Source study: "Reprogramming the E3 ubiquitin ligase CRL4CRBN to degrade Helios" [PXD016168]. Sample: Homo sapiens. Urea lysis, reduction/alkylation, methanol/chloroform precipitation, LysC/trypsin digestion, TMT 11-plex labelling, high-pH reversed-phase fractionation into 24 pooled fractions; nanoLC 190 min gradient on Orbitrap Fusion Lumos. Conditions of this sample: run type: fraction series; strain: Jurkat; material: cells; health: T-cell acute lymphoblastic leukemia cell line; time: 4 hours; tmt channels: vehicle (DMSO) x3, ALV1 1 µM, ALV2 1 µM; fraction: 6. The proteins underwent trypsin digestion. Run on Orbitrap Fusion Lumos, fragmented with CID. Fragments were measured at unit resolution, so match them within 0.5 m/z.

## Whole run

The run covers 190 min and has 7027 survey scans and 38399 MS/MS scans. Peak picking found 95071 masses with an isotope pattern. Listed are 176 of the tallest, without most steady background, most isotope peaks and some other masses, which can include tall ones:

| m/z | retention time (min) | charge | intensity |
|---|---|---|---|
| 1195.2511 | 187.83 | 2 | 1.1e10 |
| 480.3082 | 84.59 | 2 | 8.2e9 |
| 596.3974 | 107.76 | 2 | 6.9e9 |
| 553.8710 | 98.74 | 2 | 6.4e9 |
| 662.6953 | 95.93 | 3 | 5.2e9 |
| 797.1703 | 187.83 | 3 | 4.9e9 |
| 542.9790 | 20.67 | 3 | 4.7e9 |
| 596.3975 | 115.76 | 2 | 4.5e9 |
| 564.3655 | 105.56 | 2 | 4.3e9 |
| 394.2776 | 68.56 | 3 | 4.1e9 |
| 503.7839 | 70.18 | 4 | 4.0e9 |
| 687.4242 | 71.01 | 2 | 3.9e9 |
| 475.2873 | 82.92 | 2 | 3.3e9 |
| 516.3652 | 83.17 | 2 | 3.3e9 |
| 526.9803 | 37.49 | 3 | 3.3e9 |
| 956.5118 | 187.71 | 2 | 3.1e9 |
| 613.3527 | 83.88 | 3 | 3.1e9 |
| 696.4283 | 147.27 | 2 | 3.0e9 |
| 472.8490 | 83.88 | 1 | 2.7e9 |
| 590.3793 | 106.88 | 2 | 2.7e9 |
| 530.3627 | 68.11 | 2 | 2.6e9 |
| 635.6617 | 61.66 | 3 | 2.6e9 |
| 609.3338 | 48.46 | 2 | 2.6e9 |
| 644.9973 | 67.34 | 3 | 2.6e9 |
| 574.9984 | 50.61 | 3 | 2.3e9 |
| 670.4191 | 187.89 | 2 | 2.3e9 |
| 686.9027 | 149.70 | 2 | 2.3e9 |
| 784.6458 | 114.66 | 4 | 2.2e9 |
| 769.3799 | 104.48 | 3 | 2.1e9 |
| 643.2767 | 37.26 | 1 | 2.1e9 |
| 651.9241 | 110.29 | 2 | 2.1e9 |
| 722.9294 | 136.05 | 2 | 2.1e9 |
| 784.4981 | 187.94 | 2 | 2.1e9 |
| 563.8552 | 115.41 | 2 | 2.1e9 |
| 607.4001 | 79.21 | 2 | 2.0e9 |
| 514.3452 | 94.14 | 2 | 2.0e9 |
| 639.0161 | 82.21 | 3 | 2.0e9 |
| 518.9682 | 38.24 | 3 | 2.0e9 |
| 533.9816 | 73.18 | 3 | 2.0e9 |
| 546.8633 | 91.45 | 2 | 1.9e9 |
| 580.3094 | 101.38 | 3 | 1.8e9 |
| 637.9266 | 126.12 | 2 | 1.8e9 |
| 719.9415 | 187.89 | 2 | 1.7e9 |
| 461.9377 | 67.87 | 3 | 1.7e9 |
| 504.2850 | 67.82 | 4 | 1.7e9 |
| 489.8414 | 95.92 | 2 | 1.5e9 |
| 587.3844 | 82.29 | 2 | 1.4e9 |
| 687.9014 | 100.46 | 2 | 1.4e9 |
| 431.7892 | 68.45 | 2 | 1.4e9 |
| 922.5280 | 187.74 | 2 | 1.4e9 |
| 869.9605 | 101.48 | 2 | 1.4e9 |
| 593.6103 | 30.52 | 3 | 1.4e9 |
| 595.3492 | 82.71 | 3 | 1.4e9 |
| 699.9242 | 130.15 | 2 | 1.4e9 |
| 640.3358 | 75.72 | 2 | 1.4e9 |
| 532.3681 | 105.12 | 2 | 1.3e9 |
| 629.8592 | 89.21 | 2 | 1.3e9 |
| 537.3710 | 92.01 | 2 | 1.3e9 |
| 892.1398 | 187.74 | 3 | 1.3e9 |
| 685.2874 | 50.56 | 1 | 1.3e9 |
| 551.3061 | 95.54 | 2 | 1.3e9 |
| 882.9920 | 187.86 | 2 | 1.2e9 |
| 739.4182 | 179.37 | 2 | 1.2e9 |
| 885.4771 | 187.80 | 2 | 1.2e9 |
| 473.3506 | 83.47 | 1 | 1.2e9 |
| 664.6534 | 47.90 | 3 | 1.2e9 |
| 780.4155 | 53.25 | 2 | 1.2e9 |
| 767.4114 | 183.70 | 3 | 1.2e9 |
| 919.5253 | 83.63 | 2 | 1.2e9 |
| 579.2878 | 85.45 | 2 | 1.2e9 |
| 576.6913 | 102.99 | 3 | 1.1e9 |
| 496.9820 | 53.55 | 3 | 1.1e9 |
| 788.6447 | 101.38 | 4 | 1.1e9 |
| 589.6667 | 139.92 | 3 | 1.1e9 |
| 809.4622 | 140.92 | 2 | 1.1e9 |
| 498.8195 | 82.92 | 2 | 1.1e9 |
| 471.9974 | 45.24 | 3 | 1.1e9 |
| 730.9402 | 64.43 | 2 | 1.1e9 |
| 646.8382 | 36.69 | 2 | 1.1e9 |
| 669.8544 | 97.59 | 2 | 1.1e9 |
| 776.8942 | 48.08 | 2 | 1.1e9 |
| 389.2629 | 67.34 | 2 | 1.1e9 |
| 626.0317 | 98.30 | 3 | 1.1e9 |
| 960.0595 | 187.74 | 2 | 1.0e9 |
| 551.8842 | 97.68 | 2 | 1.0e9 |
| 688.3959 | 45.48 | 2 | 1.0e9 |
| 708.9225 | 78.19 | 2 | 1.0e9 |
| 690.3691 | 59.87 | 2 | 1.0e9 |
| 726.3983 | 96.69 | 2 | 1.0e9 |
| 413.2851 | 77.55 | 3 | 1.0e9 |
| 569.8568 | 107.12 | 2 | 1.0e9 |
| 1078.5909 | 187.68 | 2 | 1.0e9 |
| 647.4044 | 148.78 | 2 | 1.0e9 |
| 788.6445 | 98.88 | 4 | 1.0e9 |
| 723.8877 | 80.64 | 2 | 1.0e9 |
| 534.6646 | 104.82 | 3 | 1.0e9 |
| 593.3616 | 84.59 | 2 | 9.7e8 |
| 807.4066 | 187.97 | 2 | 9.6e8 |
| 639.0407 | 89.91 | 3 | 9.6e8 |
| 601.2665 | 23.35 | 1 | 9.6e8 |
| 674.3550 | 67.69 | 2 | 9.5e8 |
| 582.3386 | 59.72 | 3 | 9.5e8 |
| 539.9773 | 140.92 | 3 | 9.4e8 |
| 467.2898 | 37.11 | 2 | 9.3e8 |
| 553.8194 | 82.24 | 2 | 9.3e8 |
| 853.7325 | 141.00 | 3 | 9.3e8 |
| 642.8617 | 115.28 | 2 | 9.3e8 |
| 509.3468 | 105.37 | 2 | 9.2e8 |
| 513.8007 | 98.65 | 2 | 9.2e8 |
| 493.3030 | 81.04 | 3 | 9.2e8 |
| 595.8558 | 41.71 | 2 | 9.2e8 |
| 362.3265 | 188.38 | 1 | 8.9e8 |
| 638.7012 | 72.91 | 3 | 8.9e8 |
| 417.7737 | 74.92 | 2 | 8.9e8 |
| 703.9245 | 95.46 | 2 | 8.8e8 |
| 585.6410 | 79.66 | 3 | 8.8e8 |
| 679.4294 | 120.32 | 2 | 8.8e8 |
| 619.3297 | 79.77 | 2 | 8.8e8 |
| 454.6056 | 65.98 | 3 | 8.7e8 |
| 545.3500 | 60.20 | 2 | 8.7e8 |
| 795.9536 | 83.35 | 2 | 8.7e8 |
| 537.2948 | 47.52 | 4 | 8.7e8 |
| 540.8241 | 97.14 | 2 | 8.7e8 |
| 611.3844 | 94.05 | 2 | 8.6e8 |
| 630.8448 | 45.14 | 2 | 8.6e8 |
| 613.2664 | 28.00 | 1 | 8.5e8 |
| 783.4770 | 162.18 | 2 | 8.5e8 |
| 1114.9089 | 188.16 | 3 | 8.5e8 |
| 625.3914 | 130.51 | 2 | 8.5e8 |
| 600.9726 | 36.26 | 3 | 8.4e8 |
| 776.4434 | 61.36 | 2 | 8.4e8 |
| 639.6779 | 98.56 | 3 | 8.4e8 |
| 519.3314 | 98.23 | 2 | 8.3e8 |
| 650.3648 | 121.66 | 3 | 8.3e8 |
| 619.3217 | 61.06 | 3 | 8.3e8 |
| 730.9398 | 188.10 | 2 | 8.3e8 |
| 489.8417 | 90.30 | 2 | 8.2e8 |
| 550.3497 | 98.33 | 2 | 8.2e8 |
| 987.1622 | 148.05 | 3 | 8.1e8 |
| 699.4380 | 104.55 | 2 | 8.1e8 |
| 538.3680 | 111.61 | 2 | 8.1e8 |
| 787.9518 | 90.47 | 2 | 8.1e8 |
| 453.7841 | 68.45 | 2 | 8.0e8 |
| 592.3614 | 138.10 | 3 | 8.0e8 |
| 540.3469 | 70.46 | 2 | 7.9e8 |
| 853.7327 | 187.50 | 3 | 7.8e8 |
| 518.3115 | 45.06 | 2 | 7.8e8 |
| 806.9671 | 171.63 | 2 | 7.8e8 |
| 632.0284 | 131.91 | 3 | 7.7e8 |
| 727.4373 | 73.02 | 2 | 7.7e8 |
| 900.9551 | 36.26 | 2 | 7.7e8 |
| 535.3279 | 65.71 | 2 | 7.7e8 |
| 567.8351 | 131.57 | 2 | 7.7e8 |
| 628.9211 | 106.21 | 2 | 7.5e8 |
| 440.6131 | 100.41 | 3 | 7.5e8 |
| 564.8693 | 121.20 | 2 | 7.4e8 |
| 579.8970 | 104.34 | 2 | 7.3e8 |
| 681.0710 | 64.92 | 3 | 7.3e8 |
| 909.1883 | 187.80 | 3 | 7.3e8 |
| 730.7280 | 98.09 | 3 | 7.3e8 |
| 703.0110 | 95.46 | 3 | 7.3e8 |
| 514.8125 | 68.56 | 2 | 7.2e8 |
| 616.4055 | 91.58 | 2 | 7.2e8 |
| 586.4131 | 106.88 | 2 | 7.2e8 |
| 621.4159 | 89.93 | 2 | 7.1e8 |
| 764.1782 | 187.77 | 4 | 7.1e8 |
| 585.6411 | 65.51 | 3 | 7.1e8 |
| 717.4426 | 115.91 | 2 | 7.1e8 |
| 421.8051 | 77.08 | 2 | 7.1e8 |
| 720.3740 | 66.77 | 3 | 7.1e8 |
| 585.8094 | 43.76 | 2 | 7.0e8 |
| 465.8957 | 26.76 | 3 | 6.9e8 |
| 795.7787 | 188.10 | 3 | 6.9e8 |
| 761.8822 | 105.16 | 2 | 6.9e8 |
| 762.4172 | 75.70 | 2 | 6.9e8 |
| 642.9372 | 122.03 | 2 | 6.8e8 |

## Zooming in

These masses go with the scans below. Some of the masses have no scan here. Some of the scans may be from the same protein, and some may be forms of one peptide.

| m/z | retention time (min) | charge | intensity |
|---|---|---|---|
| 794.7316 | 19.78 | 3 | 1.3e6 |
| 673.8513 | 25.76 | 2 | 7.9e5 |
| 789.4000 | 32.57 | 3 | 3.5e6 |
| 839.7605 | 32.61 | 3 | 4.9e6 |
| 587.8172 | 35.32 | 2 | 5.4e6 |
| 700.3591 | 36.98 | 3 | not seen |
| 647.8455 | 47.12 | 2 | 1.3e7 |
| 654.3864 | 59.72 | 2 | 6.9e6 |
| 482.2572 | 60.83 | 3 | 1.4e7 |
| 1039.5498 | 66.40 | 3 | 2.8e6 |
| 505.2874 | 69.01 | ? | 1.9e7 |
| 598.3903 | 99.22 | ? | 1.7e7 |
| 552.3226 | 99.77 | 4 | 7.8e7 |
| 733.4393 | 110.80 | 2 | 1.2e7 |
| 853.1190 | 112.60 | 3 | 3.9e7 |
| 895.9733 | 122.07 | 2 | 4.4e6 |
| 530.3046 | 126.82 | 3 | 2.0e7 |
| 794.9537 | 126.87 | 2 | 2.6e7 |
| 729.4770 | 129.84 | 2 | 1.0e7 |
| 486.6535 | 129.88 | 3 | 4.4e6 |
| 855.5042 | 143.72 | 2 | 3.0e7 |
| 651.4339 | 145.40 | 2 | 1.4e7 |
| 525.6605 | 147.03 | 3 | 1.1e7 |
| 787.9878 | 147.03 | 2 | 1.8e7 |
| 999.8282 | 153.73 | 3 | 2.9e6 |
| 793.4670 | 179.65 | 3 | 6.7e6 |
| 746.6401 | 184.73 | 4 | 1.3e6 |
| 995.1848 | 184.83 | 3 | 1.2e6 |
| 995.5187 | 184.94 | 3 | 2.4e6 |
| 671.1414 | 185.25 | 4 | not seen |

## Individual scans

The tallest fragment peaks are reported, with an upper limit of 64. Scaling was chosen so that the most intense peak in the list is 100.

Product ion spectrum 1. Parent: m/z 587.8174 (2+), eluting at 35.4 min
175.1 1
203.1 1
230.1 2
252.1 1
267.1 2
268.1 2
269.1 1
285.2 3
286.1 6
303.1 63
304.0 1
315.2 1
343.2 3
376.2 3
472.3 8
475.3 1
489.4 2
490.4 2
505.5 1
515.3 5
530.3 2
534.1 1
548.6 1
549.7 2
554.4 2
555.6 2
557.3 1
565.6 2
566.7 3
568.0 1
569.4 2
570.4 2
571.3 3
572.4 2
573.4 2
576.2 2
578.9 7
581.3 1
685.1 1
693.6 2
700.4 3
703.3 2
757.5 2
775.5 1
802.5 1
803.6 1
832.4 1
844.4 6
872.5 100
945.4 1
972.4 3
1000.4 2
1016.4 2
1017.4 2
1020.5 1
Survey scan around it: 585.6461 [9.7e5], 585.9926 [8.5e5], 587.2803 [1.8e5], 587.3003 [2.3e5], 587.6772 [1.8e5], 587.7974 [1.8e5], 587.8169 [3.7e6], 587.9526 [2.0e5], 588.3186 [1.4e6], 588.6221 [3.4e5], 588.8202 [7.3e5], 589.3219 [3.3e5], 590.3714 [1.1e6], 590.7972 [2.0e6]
Assigned peaks: 285.2 = y2-H2O, 286.1 = y2-NH3, 303.1 = y2, 343.2 = b1, 472.3 = b2, 571.3 = y5-NH3, 578.9 = parent-H2O^2, 700.4 = b4, 703.3 = y6, 844.4 = a6, 872.5 = b6, 972.4 = a7, 1000.4 = b7
Interpretation: [+229.1629]-LEDLGDQR
ID confidence: confident
Next best: none in contention

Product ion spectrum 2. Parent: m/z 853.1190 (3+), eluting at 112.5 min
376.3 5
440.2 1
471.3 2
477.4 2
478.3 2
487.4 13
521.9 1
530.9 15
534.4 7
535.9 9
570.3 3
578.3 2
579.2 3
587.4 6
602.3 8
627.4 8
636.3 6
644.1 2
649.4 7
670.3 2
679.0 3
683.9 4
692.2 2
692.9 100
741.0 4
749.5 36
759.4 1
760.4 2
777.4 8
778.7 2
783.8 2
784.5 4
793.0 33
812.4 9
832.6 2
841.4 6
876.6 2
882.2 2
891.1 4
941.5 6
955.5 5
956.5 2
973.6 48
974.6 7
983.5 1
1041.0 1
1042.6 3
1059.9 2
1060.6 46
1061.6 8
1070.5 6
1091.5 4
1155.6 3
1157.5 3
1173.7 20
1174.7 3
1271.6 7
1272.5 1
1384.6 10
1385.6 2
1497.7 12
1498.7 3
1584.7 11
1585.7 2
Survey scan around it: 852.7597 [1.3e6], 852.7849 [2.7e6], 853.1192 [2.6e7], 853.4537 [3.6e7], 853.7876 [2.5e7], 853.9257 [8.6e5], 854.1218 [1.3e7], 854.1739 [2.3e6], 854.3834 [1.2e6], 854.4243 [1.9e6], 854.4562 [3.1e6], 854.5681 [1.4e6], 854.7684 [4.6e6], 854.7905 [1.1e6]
Assigned peaks: 376.3 = y1, 477.4 = y2, 487.4 = y7^2, 530.9 = y8^2, 534.4 = y3, 535.9 = b8^2, 587.4 = y9^2, 602.3 = b4, 627.4 = b10-H2O^2, 636.3 = b10^2, 644.1 = y10^2, 649.4 = y4, 683.9 = b11-H2O^2, 692.9 = b11^2, 749.5 = b12^2, 760.4 = y5-NH3, 777.4 = y5, 793.0 = b13^2, 812.4 = b6, 832.6 = b14-H2O^2, 841.4 = b14^2, 876.6 = y6, 891.1 = b15^2, 941.5 = b7, 973.6 = y7, 974.6 = y7 M+1, 1060.6 = y8, 1061.6 = y8 M+1, 1070.5 = b8, 1091.5 = b19^2, 1155.6 = y9-H2O, 1157.5 = b9, 1173.7 = y9, 1174.7 = y9 M+1, 1271.6 = b10, 1272.5 = b10 M+1, 1384.6 = b11, 1385.6 = b11 M+1, 1497.7 = b12, 1498.7 = b12 M+1, 1584.7 = b13, 1585.7 = b13 M+1
Interpretation: [+229.1629]-GGEEPIEESNILSPVQDGTK[+229.1629]
ID confidence: confident
Next best: none in contention

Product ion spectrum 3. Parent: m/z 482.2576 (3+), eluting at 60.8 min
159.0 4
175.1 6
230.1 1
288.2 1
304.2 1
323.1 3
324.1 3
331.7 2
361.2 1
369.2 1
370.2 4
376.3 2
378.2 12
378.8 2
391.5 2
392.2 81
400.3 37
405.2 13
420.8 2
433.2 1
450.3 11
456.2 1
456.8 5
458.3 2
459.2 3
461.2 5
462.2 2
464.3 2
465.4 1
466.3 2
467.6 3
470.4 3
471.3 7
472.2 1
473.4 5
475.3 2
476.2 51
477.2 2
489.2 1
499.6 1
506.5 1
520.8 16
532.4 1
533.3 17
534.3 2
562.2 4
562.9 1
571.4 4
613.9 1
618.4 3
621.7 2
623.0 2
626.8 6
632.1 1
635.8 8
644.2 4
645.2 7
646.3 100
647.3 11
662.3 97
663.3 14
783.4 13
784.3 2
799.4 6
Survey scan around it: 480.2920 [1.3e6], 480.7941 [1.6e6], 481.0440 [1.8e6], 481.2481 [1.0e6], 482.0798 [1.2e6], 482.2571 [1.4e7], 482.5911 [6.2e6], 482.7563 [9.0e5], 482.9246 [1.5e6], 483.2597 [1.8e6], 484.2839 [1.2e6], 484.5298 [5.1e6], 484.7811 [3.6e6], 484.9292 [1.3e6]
Assigned peaks: 159.0 = imm. W, 175.1 = y1, 392.2 = b5^2, 400.3 = y6^2, 405.2 = y3, 456.8 = y7^2, 458.3 = y4-H2O, 459.2 = y4-NH3, 476.2 = y4, 477.2 = y4 M+1, 520.8 = b7^2, 533.3 = b3, 534.3 = b3 M+1, 571.4 = b8^2, 618.4 = a4, 626.8 = b9-H2O^2, 635.8 = b9^2, 646.3 = b4, 647.3 = b4 M+1, 662.3 = y5, 663.3 = y5 M+1, 783.4 = b5, 784.3 = b5 M+1, 799.4 = y6
Interpretation: [+229.1629]-MTALHWATER
ID confidence: confident
Next best: none in contention

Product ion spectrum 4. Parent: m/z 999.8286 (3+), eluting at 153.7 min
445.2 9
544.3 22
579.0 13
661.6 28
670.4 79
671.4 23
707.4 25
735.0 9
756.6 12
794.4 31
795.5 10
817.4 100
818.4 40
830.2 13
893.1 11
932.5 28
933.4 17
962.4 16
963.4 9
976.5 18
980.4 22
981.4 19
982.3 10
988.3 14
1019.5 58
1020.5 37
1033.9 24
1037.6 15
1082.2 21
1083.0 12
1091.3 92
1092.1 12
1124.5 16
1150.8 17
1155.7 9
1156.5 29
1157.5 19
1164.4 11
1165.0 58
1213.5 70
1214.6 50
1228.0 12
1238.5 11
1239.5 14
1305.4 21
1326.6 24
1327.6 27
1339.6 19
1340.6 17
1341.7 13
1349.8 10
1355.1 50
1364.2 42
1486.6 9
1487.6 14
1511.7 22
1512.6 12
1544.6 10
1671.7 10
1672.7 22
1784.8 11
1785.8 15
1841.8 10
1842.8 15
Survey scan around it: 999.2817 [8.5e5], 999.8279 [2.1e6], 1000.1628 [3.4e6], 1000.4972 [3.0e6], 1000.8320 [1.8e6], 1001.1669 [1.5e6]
Assigned peaks: 445.2 = b2, 544.3 = b3, 579.0 = y10^2, 670.4 = y6, 671.4 = y6 M+1, 707.4 = b4, 756.6 = y14^2, 794.4 = b5, 795.5 = b5 M+1, 817.4 = y7, 818.4 = y7 M+1, 830.2 = y15^2, 893.1 = b14^2, 932.5 = y8, 933.4 = y8 M+1, 962.4 = b6-H2O, 980.4 = b6, 1019.5 = y9, 1020.5 = y9 M+1, 1033.9 = b17^2, 1037.6 = b7, 1091.3 = b18^2, 1124.5 = b8, 1155.7 = b19-H2O^2, 1156.5 = y10, 1157.5 = y10 M+1, 1165.0 = b19^2, 1213.5 = y11, 1214.6 = y11 M+1, 1228.0 = y22^2, 1238.5 = b9, 1326.6 = y12, 1339.6 = b10, 1340.6 = b10 M+1, 1355.1 = b23-H2O^2 or b23-NH3^2, 1486.6 = b11, 1511.7 = y14, 1512.6 = y14 M+1, 1671.7 = b13, 1784.8 = b14, 1785.8 = b14 M+1, 1841.8 = b15
Interpretation: [+229.1629]-SQVYSWGSNTFGQLGHSDFPTTVPR
ID confidence: confident
Next best: none in contention

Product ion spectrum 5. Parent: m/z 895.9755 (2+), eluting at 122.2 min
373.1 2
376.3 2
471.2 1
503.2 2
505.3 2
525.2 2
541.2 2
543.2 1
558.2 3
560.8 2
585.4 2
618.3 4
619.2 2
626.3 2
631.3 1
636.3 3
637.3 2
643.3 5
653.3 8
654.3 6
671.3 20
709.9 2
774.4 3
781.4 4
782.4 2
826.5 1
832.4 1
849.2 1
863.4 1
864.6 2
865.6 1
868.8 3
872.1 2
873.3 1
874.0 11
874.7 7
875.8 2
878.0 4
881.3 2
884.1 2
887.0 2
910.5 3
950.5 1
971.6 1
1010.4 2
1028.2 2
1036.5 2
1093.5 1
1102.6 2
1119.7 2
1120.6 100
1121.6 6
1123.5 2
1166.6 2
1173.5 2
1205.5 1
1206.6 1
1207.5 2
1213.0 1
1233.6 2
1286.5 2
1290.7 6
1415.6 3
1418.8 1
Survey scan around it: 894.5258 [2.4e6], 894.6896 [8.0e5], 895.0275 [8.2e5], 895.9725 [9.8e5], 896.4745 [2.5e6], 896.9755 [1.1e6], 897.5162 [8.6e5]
Assigned peaks: 376.3 = y1, 505.3 = y2, 558.2 = b5, 618.3 = y3, 643.3 = a6, 653.3 = b6-H2O, 671.3 = b6, 774.4 = y11^2, 781.4 = y4, 782.4 = y4 M+1, 881.3 = b8, 887.0 = parent-H2O^2, 910.5 = y5, 1010.4 = b9, 1120.6 = y7, 1121.6 = y7 M+1, 1290.7 = y9, 1415.6 = b12
Interpretation: NEEQGIPLEYLEK[+229.1629]
ID confidence: confident
Next best: none in contention

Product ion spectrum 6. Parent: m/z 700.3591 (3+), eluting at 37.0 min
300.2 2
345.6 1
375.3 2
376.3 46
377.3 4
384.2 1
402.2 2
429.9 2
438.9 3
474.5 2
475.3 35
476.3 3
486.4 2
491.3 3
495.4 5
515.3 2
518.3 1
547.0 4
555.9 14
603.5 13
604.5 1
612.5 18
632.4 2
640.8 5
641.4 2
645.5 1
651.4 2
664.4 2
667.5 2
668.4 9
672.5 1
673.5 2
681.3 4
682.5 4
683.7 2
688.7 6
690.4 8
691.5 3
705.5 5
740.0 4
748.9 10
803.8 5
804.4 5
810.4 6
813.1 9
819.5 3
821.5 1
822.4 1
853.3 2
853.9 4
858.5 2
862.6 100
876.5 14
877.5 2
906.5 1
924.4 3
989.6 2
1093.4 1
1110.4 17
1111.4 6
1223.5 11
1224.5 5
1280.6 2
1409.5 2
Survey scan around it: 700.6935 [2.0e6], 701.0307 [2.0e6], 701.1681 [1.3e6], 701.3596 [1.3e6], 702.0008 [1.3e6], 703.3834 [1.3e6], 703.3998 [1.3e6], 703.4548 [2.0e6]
Assigned peaks: 376.3 = y1, 377.3 = y1 M+1, 438.9 = y6^2, 475.3 = y2, 476.3 = y2 M+1, 486.4 = y7-H2O^2, 491.3 = b7^2, 495.4 = y7^2, 518.3 = b3, 555.9 = b8^2, 603.5 = y3 or b9-H2O^2, 612.5 = b9^2, 640.8 = b10^2, 681.3 = b4, 690.4 = y4, 691.5 = y4 M+1, 705.5 = b11^2, 740.0 = b12-H2O^2, 748.9 = b12^2, 803.8 = b13-H2O^2, 810.4 = b5, 813.1 = b13^2, 819.5 = y5, 853.3 = b14-H2O^2, 858.5 = y6-H2O, 862.6 = b14^2, 876.5 = y6, 877.5 = y6 M+1, 924.4 = b6, 989.6 = y7, 1110.4 = b8, 1111.4 = b8 M+1, 1223.5 = b9, 1224.5 = b9 M+1, 1280.6 = b10
Interpretation: [+229.1629]-SSNYENGEIGESQVK[+229.1629]
ID confidence: confident
Next best: none in contention

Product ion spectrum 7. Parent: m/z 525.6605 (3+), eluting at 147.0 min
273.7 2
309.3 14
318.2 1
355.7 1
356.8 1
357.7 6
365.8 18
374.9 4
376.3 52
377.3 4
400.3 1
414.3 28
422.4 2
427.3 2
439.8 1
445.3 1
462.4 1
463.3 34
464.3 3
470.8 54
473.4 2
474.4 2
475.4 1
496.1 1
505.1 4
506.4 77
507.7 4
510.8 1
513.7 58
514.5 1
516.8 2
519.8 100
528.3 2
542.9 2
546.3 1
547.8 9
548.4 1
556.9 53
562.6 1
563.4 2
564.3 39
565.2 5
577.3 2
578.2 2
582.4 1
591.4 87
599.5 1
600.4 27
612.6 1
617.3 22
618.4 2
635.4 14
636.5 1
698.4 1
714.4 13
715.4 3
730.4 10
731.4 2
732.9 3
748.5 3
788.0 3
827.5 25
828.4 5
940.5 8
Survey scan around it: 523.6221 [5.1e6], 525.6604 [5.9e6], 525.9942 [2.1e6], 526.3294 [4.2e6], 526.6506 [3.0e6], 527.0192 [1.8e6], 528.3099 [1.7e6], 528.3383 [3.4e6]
Assigned peaks: 365.8 = y5-H2O^2, 374.9 = y5^2, 376.3 = y1, 377.3 = y1 M+1, 414.3 = b5^2, 422.4 = y6-H2O^2, 463.3 = y2, 464.3 = y2 M+1, 470.8 = b6^2, 506.4 = b7^2, 519.8 = parent-H2O^3, 547.8 = b8-H2O^2, 556.9 = b8^2, 564.3 = y3, 565.2 = y3 M+1, 591.4 = b9-H2O^2, 600.4 = b9^2 or y9-H2O^2, 617.3 = y4-H2O, 635.4 = y4, 636.5 = y4 M+1, 714.4 = b4, 715.4 = b4 M+1, 730.4 = y5-H2O, 731.4 = y5-H2O M+1, 748.5 = y5, 827.5 = b5, 828.4 = b5 M+1, 940.5 = b6
Interpretation: [+229.1629]-QVAWILATSK[+229.1629]
ID confidence: confident
Next best: none in contention

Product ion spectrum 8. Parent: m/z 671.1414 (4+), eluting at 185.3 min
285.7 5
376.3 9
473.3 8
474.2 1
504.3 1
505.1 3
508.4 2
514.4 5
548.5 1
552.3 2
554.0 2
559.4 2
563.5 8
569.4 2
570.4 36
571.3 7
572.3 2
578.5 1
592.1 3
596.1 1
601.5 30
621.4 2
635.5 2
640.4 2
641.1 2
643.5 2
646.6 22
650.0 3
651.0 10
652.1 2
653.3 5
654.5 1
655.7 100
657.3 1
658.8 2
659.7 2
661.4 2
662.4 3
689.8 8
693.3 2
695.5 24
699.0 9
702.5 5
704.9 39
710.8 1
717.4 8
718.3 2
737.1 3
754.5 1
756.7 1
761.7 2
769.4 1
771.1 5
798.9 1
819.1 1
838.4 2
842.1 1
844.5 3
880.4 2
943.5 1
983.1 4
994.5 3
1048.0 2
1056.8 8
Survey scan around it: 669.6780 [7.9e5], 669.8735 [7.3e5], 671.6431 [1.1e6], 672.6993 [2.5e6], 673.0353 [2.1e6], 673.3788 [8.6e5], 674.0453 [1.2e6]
Assigned peaks: 285.7 = y3^2, 376.3 = y1, 473.3 = y2, 474.2 = y2 M+1, 559.4 = a1, 570.4 = y3, 601.5 = b11^3, 655.7 = b12^3 or y14-H2O^3, 699.0 = y15^3 or b13-H2O^3, 702.5 = b8^2, 704.9 = b13^3, 717.4 = y4, 718.3 = y4 M+1, 771.1 = b9^2, 844.5 = b10^2, 880.4 = y5, 994.5 = y6, 1056.8 = b13^2
Interpretation: [+229.1629]-K[+229.1629]LENVLFTHFNYFPPK[+229.1629]
ID confidence: confident
Next best: none in contention

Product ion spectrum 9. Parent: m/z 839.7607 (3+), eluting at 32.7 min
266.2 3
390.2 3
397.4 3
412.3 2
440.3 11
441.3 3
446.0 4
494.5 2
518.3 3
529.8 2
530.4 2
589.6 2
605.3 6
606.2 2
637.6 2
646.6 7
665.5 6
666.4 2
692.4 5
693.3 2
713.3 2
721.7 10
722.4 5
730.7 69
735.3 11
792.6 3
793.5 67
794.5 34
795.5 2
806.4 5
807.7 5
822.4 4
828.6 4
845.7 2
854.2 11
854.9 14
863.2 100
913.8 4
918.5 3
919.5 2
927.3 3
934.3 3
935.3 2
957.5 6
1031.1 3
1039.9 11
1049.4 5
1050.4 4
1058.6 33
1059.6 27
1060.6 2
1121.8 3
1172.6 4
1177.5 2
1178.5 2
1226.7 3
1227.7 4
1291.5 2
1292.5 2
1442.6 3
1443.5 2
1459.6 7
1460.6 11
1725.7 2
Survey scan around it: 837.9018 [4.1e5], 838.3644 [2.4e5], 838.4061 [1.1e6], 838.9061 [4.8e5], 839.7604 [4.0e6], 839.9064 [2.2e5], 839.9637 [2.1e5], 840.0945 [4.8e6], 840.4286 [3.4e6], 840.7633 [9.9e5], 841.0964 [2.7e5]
Assigned peaks: 390.2 = y3, 412.3 = a2, 440.3 = b2, 441.3 = b2 M+1, 518.3 = y4, 589.6 = y10^2, 605.3 = y5, 606.2 = y5 M+1, 665.5 = b4, 666.4 = b4 M+1, 692.4 = y6, 693.3 = y6 M+1, 721.7 = y13-H2O^2 or y13-NH3^2, 730.7 = y13^2, 735.3 = b12^2, 792.6 = b13^2, 793.5 = b5, 794.5 = b5 M+1, 806.4 = y7, 854.2 = y16-H2O^2 or y16-NH3^2, 863.2 = y16^2, 934.3 = y8, 935.3 = y8 M+1, 1039.9 = y19^2, 1049.4 = y9, 1050.4 = y9 M+1, 1058.6 = b8, 1059.6 = b8 M+1, 1121.8 = b19^2, 1177.5 = y10, 1226.7 = b10, 1291.5 = y11, 1292.5 = y11 M+1, 1459.6 = y13
Interpretation: [+229.1629]-PLPQQPPAPANQDQNSSQNTR
ID confidence: confident
Next best: none in contention

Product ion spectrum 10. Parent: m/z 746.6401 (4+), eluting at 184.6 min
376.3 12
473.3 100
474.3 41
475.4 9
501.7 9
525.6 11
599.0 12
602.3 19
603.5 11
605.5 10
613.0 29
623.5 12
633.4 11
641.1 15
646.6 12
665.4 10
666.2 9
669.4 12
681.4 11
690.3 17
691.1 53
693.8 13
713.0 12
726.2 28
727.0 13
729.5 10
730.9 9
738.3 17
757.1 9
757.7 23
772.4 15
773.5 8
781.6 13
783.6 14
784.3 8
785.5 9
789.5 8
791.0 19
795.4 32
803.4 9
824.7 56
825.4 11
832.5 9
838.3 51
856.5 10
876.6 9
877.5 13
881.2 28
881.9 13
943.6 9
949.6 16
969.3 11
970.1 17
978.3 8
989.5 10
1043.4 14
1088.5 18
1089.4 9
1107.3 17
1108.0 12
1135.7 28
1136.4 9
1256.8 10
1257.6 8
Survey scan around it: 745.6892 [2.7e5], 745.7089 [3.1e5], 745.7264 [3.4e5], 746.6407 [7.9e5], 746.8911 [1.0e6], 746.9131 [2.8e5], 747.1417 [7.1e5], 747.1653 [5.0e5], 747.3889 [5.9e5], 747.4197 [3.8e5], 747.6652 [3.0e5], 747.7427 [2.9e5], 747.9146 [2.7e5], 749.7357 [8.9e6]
Assigned peaks: 376.3 = y1, 473.3 = y2, 474.3 = y2 M+1, 525.6 = b8^2, 602.3 = y3, 605.5 = b9^2, 633.4 = b4-H2O, 641.1 = b10^2, 726.2 = b12^2, 772.4 = y5, 773.5 = y5 M+1, 783.6 = b13^2, 876.6 = b15^2, 969.3 = b17^2, 978.3 = b7
Interpretation: [+229.1629]-AHVNVDIAC[+57.0215]AVADGENAFQGLEPK[+229.1629]
ID confidence: confident
Next best: none in contention

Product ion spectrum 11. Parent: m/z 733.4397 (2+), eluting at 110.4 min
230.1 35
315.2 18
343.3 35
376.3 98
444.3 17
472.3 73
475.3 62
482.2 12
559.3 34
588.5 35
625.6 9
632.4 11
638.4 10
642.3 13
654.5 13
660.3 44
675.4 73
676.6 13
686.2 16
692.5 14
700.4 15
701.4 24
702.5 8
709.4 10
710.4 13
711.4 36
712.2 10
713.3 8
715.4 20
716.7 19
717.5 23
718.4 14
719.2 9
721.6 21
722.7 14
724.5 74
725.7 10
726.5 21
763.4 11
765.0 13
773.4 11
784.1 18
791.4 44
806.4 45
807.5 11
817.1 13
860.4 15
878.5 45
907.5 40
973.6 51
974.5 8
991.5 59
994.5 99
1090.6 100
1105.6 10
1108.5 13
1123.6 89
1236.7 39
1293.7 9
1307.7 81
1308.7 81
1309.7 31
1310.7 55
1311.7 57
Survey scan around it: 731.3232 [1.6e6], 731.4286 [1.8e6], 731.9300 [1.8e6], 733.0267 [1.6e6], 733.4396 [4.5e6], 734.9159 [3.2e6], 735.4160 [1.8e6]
Assigned peaks: 315.2 = a1, 343.3 = b1, 376.3 = y1, 444.3 = a2, 472.3 = b2, 475.3 = y2, 559.3 = b3, 588.5 = y3, 632.4 = a4, 642.3 = b4-H2O, 660.3 = b4, 675.4 = y4, 676.6 = y4 M+1, 724.5 = parent-H2O^2, 763.4 = a5, 773.4 = b5-H2O, 791.4 = b5, 806.4 = y5, 807.5 = y5 M+1, 860.4 = b6-H2O, 878.5 = b6, 907.5 = y6, 991.5 = b7, 994.5 = y7, 1090.6 = b8, 1105.6 = y8-H2O, 1123.6 = y8
Interpretation: [+229.1629]-LESTMSLVK[+229.1629]
ID confidence: confident
Next best: none in contention

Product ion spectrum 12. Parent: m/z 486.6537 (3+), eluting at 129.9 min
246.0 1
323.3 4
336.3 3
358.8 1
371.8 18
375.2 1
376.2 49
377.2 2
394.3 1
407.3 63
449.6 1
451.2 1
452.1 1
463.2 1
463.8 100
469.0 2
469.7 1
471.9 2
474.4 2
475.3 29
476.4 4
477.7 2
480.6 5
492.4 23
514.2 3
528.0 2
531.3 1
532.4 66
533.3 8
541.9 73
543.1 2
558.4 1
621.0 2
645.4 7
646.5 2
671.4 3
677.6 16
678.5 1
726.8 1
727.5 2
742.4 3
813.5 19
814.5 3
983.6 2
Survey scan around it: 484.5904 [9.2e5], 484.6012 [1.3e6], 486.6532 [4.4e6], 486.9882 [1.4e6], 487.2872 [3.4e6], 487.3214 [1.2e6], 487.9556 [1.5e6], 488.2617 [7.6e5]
Assigned peaks: 323.3 = y4^2, 336.3 = b4^2, 371.8 = b5^2, 376.2 = y1, 377.2 = y1 M+1, 407.3 = b6^2, 463.8 = b7^2, 475.3 = y2, 476.4 = y2 M+1, 480.6 = parent-H2O^3, 492.4 = b8^2, 514.2 = y3-H2O, 532.4 = y3, 533.3 = y3 M+1, 541.9 = b9^2, 645.4 = y4, 646.5 = y4 M+1, 671.4 = b4, 742.4 = b5, 813.5 = b6, 814.5 = b6 M+1, 983.6 = b8
Interpretation: [+229.1629]-TVLQAALGVK[+229.1629]
ID confidence: confident
Next best: none in contention

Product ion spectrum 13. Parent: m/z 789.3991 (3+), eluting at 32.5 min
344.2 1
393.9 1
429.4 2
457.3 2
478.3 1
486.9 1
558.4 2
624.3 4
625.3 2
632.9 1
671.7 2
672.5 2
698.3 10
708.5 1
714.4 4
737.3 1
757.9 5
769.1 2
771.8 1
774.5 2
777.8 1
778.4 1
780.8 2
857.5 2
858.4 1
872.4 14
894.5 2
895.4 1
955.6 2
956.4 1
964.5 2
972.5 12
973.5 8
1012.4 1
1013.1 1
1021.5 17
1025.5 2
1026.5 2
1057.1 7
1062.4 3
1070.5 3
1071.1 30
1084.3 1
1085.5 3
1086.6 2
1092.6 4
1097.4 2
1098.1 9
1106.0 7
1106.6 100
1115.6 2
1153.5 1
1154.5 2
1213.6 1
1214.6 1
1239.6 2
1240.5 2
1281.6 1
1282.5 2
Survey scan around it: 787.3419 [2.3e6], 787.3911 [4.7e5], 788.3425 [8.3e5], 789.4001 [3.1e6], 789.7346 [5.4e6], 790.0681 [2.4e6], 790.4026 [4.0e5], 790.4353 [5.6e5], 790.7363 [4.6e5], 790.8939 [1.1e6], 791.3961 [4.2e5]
Assigned peaks: 457.3 = b2, 558.4 = b3, 624.3 = y6, 698.3 = y12^2, 872.4 = b13^2, 972.5 = b7, 973.5 = b7 M+1, 1021.5 = b16^2, 1025.5 = y9, 1070.5 = b17^2, 1085.5 = b8, 1086.6 = b8 M+1, 1106.0 = b18^2
Interpretation: [+229.1629]-NITNNADIQQMNRPSNVAH
ID confidence: confident
Next best: none in contention

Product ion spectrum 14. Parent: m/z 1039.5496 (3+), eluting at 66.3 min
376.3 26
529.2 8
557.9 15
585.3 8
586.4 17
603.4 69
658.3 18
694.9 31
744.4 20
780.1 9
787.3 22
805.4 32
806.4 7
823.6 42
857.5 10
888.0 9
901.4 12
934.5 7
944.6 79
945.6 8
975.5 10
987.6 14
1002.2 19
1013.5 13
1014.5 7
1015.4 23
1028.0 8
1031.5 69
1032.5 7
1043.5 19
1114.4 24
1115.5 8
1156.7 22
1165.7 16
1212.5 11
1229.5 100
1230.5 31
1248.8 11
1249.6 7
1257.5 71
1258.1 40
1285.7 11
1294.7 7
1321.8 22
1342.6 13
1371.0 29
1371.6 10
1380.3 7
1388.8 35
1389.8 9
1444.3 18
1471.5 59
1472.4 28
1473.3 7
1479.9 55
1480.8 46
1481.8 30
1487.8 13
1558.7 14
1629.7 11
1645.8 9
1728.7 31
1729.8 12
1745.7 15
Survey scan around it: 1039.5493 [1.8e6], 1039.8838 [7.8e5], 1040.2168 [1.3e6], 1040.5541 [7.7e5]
Assigned peaks: 376.3 = y1, 529.2 = b3, 557.9 = b8^2, 585.3 = y3-H2O, 586.4 = y3-NH3, 603.4 = y3, 658.3 = b4, 694.9 = y8^2, 744.4 = y9^2, 780.1 = b12^2 or y10^2, 787.3 = b5, 805.4 = y5, 823.6 = y11^2, 888.0 = y12^2, 901.4 = b6, 934.5 = y6, 944.6 = y13^2, 1002.2 = y14^2, 1013.5 = y7-H2O, 1015.4 = b7, 1031.5 = y7, 1032.5 = y7 M+1, 1043.5 = b15^2, 1114.4 = b8, 1115.5 = b8 M+1, 1156.7 = b17^2 or y17-H2O^2, 1165.7 = y17^2, 1212.5 = b9-NH3, 1229.5 = b9, 1230.5 = b9 M+1, 1248.8 = b19-H2O^2, 1257.5 = b19^2, 1285.7 = y19-H2O^2, 1294.7 = y19^2, 1321.8 = b20^2, 1342.6 = b10, 1371.0 = b21^2, 1388.8 = y8, 1389.8 = y8 M+1, 1487.8 = y9, 1558.7 = b12, 1629.7 = b13, 1728.7 = b14, 1729.8 = b14 M+1
Interpretation: [+229.1629]-GNQEENNVDLESAVK[+229.1629]PESDQVK[+229.1629]
ID confidence: confident
Next best: none in contention

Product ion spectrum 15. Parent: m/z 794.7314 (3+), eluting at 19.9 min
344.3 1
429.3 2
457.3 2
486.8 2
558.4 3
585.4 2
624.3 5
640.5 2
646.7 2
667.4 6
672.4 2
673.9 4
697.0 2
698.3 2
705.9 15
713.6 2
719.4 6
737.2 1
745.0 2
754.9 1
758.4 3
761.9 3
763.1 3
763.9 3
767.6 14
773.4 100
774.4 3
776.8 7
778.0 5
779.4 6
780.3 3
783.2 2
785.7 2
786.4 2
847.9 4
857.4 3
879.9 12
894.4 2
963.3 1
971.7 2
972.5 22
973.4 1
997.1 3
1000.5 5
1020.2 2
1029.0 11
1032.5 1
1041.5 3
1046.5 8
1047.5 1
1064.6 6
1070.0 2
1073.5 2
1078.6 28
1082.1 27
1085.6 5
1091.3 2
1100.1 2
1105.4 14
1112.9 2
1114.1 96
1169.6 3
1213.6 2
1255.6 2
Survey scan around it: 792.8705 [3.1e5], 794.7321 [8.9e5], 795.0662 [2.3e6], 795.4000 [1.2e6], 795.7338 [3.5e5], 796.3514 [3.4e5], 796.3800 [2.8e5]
Relative to scan 13, this peptide measures about 16.00 Da heavier. The peaks in common include scan 13's b2, b3, b7, b8 and y6. Shifted by that mass, divided by the ion's charge: scan 13's b13^2 to 879.9, b16^2 to 1029.0, b17^2 to 1078.6, b18^2 to 1114.1, y9 to 1041.5.
Assigned peaks: 457.3 = b2, 558.4 = b3, 624.3 = y6, 672.4 = b4, 705.9 = y12^2, 745.0 = b11^2, 857.4 = b6, 879.9 = b13^2, 972.5 = b7, 973.4 = b7 M+1, 1029.0 = b16^2, 1041.5 = y9, 1078.6 = b17^2, 1085.6 = b8, 1105.4 = b18-H2O^2, 1114.1 = b18^2, 1169.6 = y10, 1213.6 = b9
Interpretation: [+229.1629]-NITNNADIQQM[+15.9949]NRPSNVAH
ID confidence: confident
Next best: none in contention

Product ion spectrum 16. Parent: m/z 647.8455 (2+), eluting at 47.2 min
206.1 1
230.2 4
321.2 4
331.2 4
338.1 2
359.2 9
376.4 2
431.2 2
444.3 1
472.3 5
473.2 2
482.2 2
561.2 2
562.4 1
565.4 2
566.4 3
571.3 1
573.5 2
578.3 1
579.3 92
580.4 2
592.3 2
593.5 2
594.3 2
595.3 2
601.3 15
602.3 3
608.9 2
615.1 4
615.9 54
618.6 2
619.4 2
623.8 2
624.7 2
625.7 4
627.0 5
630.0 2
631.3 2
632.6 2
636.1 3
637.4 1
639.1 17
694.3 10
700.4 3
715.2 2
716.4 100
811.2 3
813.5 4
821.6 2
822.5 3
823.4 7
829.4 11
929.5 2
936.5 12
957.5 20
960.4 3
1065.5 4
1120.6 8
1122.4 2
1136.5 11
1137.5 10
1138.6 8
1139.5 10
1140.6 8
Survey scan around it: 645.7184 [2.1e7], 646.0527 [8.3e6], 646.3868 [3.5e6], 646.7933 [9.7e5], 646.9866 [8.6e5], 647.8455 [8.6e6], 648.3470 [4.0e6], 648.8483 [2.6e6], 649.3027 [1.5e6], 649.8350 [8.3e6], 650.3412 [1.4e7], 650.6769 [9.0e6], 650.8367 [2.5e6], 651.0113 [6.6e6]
Assigned peaks: 321.2 = y2-NH3, 331.2 = a1, 359.2 = b1, 444.3 = a2, 472.3 = b2, 473.2 = b2 M+1, 579.3 = y4, 580.4 = y4 M+1, 601.3 = b3, 602.3 = b3 M+1, 639.1 = parent-H2O^2, 694.3 = y5, 716.4 = b4, 823.4 = y6, 829.4 = b5, 929.5 = a6, 936.5 = y7, 957.5 = b6, 1120.6 = b7
Interpretation: [+229.1629]-EIEDLQYR
ID confidence: confident
Next best: none in contention

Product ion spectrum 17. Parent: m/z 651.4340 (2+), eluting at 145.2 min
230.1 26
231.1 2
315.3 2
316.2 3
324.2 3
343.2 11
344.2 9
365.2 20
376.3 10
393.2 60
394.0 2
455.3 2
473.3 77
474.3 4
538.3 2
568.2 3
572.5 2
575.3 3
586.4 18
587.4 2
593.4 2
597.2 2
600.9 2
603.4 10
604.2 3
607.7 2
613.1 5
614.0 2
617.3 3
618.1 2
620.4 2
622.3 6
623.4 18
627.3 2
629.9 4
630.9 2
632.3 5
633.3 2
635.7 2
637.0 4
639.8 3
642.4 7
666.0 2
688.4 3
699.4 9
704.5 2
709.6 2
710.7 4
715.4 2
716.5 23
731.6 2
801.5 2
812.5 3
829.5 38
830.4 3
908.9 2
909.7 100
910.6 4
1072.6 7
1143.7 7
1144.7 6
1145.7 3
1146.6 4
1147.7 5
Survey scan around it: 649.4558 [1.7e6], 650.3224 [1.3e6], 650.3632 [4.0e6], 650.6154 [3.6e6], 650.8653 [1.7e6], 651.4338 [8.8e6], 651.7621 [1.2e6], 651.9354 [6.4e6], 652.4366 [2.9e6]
Assigned peaks: 365.2 = a1, 376.3 = y1, 393.2 = b1, 473.3 = y2, 474.3 = y2 M+1, 575.3 = a3, 586.4 = y3, 587.4 = y3 M+1, 603.4 = b3, 604.2 = b3 M+1, 688.4 = a4, 699.4 = y4, 716.5 = b4, 829.5 = b5, 830.4 = b5 M+1, 909.7 = y6, 910.6 = y6 M+1
Interpretation: [+229.1629]-YPLLLPK[+229.1629]
ID confidence: confident
Next best: none in contention

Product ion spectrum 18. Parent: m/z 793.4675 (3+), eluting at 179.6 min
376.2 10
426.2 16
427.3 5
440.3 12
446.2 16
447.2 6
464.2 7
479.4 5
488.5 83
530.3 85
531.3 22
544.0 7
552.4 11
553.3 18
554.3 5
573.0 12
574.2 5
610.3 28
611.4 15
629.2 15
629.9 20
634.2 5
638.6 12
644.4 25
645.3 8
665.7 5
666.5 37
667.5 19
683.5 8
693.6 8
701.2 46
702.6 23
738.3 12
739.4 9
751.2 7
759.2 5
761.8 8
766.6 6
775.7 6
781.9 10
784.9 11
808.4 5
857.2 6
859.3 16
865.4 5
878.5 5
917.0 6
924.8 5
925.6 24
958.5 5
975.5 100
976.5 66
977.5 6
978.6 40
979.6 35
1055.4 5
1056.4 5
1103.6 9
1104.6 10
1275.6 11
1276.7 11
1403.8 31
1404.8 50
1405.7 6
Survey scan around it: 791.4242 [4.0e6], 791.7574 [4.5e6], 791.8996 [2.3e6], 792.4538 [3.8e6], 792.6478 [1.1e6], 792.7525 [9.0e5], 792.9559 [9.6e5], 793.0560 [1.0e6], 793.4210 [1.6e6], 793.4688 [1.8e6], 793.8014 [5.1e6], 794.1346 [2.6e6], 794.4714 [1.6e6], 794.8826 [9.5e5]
Assigned peaks: 376.2 = y1, 440.3 = b2, 488.5 = y7^2, 530.3 = y3, 531.3 = y3 M+1, 552.4 = y8^2, 553.3 = b3, 554.3 = b3 M+1, 573.0 = b9-H2O^2, 638.6 = b10^2, 644.4 = y4, 645.3 = y4 M+1, 666.5 = b4, 667.5 = b4 M+1, 693.6 = b11-H2O^2, 701.2 = y11^2, 702.6 = b11^2, 751.2 = b12^2, 766.6 = a5, 857.2 = y14^2, 878.5 = y6, 958.5 = y7-NH3, 975.5 = y7, 976.5 = y7 M+1, 978.6 = b7, 1103.6 = y8, 1275.6 = b10, 1403.8 = b11
Interpretation: [+229.1629]-PLLIQPSPSLQPSFNPGK[+229.1629]
ID confidence: confident
Next best: none in contention

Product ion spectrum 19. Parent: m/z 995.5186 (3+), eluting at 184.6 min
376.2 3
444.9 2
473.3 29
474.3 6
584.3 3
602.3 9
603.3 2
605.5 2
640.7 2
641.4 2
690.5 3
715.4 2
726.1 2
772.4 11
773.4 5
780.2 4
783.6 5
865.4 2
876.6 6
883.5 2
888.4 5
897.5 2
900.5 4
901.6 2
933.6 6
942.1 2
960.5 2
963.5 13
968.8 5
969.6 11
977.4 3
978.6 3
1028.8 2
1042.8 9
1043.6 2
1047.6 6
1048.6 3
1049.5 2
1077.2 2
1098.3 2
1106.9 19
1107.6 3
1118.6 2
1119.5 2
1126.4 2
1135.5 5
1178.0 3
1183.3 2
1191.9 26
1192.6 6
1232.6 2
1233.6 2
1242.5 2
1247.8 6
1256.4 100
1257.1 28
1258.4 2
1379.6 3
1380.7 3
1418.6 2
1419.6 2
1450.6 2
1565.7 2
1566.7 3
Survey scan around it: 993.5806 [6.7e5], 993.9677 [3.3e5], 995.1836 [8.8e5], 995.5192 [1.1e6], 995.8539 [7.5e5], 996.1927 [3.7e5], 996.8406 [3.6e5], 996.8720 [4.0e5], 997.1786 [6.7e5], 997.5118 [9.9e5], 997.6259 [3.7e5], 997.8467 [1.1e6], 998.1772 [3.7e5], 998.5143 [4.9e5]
Assigned peaks: 376.2 = y1, 473.3 = y2, 474.3 = y2 M+1, 584.3 = y3-H2O, 602.3 = y3, 603.3 = y3 M+1, 690.5 = b11^2, 715.4 = y4, 772.4 = y5, 773.4 = y5 M+1, 783.6 = b13^2, 865.4 = b6, 876.6 = b15^2, 883.5 = y6-NH3, 900.5 = y6, 901.6 = y6 M+1, 933.6 = b16^2, 1042.8 = b18^2, 1047.6 = y7, 1048.6 = y7 M+1, 1106.9 = b19^2, 1118.6 = y8, 1119.5 = y8 M+1, 1191.9 = b21^2, 1192.6 = b9-NH3, 1232.6 = y9, 1256.4 = b22^2, 1379.6 = b11, 1450.6 = b12, 1565.7 = b13
Interpretation: [+229.1629]-AHVNVDIAC[+57.0215]AVADGENAFQGLEPK[+229.1629] selected as M+1
ID confidence: probable
Next best: none in contention

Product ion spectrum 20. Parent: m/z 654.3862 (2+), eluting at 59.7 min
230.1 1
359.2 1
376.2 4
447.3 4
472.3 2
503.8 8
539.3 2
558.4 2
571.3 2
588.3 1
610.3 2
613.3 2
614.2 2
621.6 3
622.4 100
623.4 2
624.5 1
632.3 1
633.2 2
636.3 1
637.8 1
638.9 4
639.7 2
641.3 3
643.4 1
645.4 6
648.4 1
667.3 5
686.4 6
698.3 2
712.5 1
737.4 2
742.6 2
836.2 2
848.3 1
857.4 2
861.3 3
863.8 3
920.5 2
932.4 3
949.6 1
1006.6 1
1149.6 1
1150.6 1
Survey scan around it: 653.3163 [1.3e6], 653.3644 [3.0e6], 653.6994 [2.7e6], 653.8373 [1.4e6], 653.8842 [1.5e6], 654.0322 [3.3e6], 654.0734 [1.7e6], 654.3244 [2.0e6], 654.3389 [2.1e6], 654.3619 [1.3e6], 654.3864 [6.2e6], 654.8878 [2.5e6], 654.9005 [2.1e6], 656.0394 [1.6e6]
Assigned peaks: 376.2 = y1, 571.3 = b3, 622.4 = y3, 623.4 = y3 M+1, 645.4 = parent-H2O^2, 686.4 = b4, 932.4 = b6
Interpretation: [+229.1629]-ELVDVM[+15.9949]K[+229.1629]
ID confidence: confident
Next best: none in contention

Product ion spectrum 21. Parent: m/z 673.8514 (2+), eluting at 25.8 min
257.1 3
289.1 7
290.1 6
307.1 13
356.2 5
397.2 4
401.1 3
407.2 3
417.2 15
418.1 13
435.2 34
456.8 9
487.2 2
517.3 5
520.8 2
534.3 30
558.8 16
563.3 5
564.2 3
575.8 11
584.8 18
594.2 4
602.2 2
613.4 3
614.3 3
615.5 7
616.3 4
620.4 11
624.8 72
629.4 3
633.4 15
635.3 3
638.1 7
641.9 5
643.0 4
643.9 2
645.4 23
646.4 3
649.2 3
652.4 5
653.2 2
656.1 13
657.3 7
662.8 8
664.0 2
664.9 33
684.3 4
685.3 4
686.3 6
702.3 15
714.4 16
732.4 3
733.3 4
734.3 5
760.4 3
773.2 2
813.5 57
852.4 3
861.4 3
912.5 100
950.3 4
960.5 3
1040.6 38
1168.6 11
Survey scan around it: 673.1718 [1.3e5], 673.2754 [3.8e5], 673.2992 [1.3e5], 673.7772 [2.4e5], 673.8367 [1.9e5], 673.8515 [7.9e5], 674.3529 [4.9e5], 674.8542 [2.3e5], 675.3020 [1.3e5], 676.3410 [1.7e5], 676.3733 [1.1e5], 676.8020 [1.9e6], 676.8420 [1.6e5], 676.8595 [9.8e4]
Assigned peaks: 289.1 = y2-H2O, 307.1 = y2, 417.2 = y3-H2O, 435.2 = y3, 487.2 = b2, 517.3 = y4-NH3, 534.3 = y4, 633.4 = y5, 664.9 = parent-H2O^2, 714.4 = b4, 732.4 = y6, 813.5 = b5, 912.5 = b6, 1040.6 = b7, 1168.6 = b8
Interpretation: [+229.1629]-QEQVVVQQC[+57.0215]
ID confidence: confident
Next best: none in contention

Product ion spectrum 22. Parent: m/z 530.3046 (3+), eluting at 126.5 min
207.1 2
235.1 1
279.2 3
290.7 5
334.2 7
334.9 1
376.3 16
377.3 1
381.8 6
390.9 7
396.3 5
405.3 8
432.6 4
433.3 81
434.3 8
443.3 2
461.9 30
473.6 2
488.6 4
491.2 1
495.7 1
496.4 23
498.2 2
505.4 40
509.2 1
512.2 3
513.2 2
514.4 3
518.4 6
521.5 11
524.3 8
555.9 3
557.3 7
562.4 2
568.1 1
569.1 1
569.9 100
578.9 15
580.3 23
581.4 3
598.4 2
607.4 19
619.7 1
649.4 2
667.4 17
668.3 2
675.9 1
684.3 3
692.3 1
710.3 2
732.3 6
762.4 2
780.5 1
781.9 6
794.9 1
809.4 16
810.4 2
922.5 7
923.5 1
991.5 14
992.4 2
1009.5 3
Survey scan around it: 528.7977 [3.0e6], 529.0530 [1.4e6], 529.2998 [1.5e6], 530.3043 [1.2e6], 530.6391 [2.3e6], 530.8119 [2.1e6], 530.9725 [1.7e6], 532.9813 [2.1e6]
Assigned peaks: 290.7 = y3^2, 334.2 = y4^2, 376.3 = y1, 377.3 = y1 M+1, 381.8 = y5-H2O^2, 390.9 = y5^2, 396.3 = b5-H2O^2, 405.3 = b5^2, 433.3 = y2, 434.3 = y2 M+1, 461.9 = b6^2, 496.4 = b7-H2O^2, 505.4 = b7^2, 524.3 = parent-H2O^3, 562.4 = y3-H2O, 569.9 = b8-H2O^2, 578.9 = b8^2, 580.3 = y3, 607.4 = b9^2, 667.4 = y4, 668.3 = y4 M+1, 710.3 = b4, 780.5 = y5, 809.4 = b5, 810.4 = b5 M+1, 922.5 = b6, 923.5 = b6 M+1, 991.5 = b7-H2O, 992.4 = b7-H2O M+1, 1009.5 = b7
Interpretation: [+229.1629]-SYETVLSFGK[+229.1629]
ID confidence: confident
Next best: none in contention

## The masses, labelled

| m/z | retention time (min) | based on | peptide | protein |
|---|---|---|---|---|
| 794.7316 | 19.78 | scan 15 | [+229.1629]-NITNNADIQQM[+15.9949]NRPSNVAH | PAXIP1 |
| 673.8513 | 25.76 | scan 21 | [+229.1629]-QEQVVVQQC[+57.0215] | BCL9 |
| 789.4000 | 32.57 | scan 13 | [+229.1629]-NITNNADIQQMNRPSNVAH | PAXIP1 |
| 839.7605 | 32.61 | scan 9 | [+229.1629]-PLPQQPPAPANQDQNSSQNTR | BCL9 |
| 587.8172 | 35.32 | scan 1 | [+229.1629]-LEDLGDQR | ITPR2 |
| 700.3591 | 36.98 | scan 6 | [+229.1629]-SSNYENGEIGESQVK[+229.1629] | ITPR2 |
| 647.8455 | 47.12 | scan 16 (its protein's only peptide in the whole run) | [+229.1629]-EIEDLQYR | RADX (rests on one peptide) |
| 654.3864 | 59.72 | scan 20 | [+229.1629]-ELVDVM[+15.9949]K[+229.1629] | ITPR2 |
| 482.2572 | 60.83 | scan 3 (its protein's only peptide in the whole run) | [+229.1629]-MTALHWATER | GABPB2 (rests on one peptide) |
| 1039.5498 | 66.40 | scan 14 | [+229.1629]-GNQEENNVDLESAVK[+229.1629]PESDQVK[+229.1629] | GON4L |
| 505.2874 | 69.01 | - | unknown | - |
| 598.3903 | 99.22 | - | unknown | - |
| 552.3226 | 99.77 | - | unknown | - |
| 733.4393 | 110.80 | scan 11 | [+229.1629]-LESTMSLVK[+229.1629] | ITPR2 |
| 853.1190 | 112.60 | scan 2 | [+229.1629]-GGEEPIEESNILSPVQDGTK[+229.1629] | ITPR2 |
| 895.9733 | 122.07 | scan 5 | NEEQGIPLEYLEK[+229.1629] | DCK |
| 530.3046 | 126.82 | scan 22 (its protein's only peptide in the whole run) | [+229.1629]-SYETVLSFGK[+229.1629] | REEP4 (rests on one peptide) |
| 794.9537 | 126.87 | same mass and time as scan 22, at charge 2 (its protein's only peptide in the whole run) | [+229.1629]-SYETVLSFGK[+229.1629] | REEP4 (rests on one peptide) |
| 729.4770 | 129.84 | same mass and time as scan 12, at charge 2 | [+229.1629]-TVLQAALGVK[+229.1629] | ALS2 |
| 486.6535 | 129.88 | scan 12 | [+229.1629]-TVLQAALGVK[+229.1629] | ALS2 |
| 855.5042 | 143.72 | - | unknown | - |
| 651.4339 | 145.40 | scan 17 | [+229.1629]-YPLLLPK[+229.1629] | GON4L (or a close relative) |
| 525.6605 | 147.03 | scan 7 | [+229.1629]-QVAWILATSK[+229.1629] | GON4L (or a close relative) |
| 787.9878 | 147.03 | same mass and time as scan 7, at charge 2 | [+229.1629]-QVAWILATSK[+229.1629] | GON4L (or a close relative) |
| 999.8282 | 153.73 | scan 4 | [+229.1629]-SQVYSWGSNTFGQLGHSDFPTTVPR | ALS2 |
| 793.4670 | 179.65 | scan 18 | [+229.1629]-PLLIQPSPSLQPSFNPGK[+229.1629] | GON4L (or a close relative) |
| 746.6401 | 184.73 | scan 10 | [+229.1629]-AHVNVDIAC[+57.0215]AVADGENAFQGLEPK[+229.1629] | GON4L |
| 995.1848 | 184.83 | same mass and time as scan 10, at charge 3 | [+229.1629]-AHVNVDIAC[+57.0215]AVADGENAFQGLEPK[+229.1629] | GON4L |
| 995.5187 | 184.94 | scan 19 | [+229.1629]-AHVNVDIAC[+57.0215]AVADGENAFQGLEPK[+229.1629] selected as M+1 | GON4L |
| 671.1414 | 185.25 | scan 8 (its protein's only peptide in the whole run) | [+229.1629]-K[+229.1629]LENVLFTHFNYFPPK[+229.1629] | FASTKD3 (rests on one peptide) |

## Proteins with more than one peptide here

- Scans 1, 2, 6, 11 and 20: 5 peptides of Inositol 1,4,5-trisphosphate-gated calcium channel ITPR2 (ITPR2, Q14571). These scans cover residues 538-545, 1133-1167, 2072-2078 and 2653-2661 of its 2701 residues.
- Scans 4 and 12: 2 peptides of Alsin (ALS2, Q96Q42). These scans cover residues 42-51 and 578-602 of its 1657 residues.
- Scans 7, 10, 14, 17, 18 and 19: 5 peptides of GON-4-like protein (GON4L, Q3T8J9). These scans cover residues 19-40, 793-802, 969-975, 1003-1020 and 1225-1248 of its 2241 residues. 3 of the peptides could also come from a close relative.
- Scans 9 and 21: 2 peptides of B-cell CLL/lymphoma 9 protein (BCL9, O00512). These scans cover residues 233-253 and 487-495 of its 1426 residues.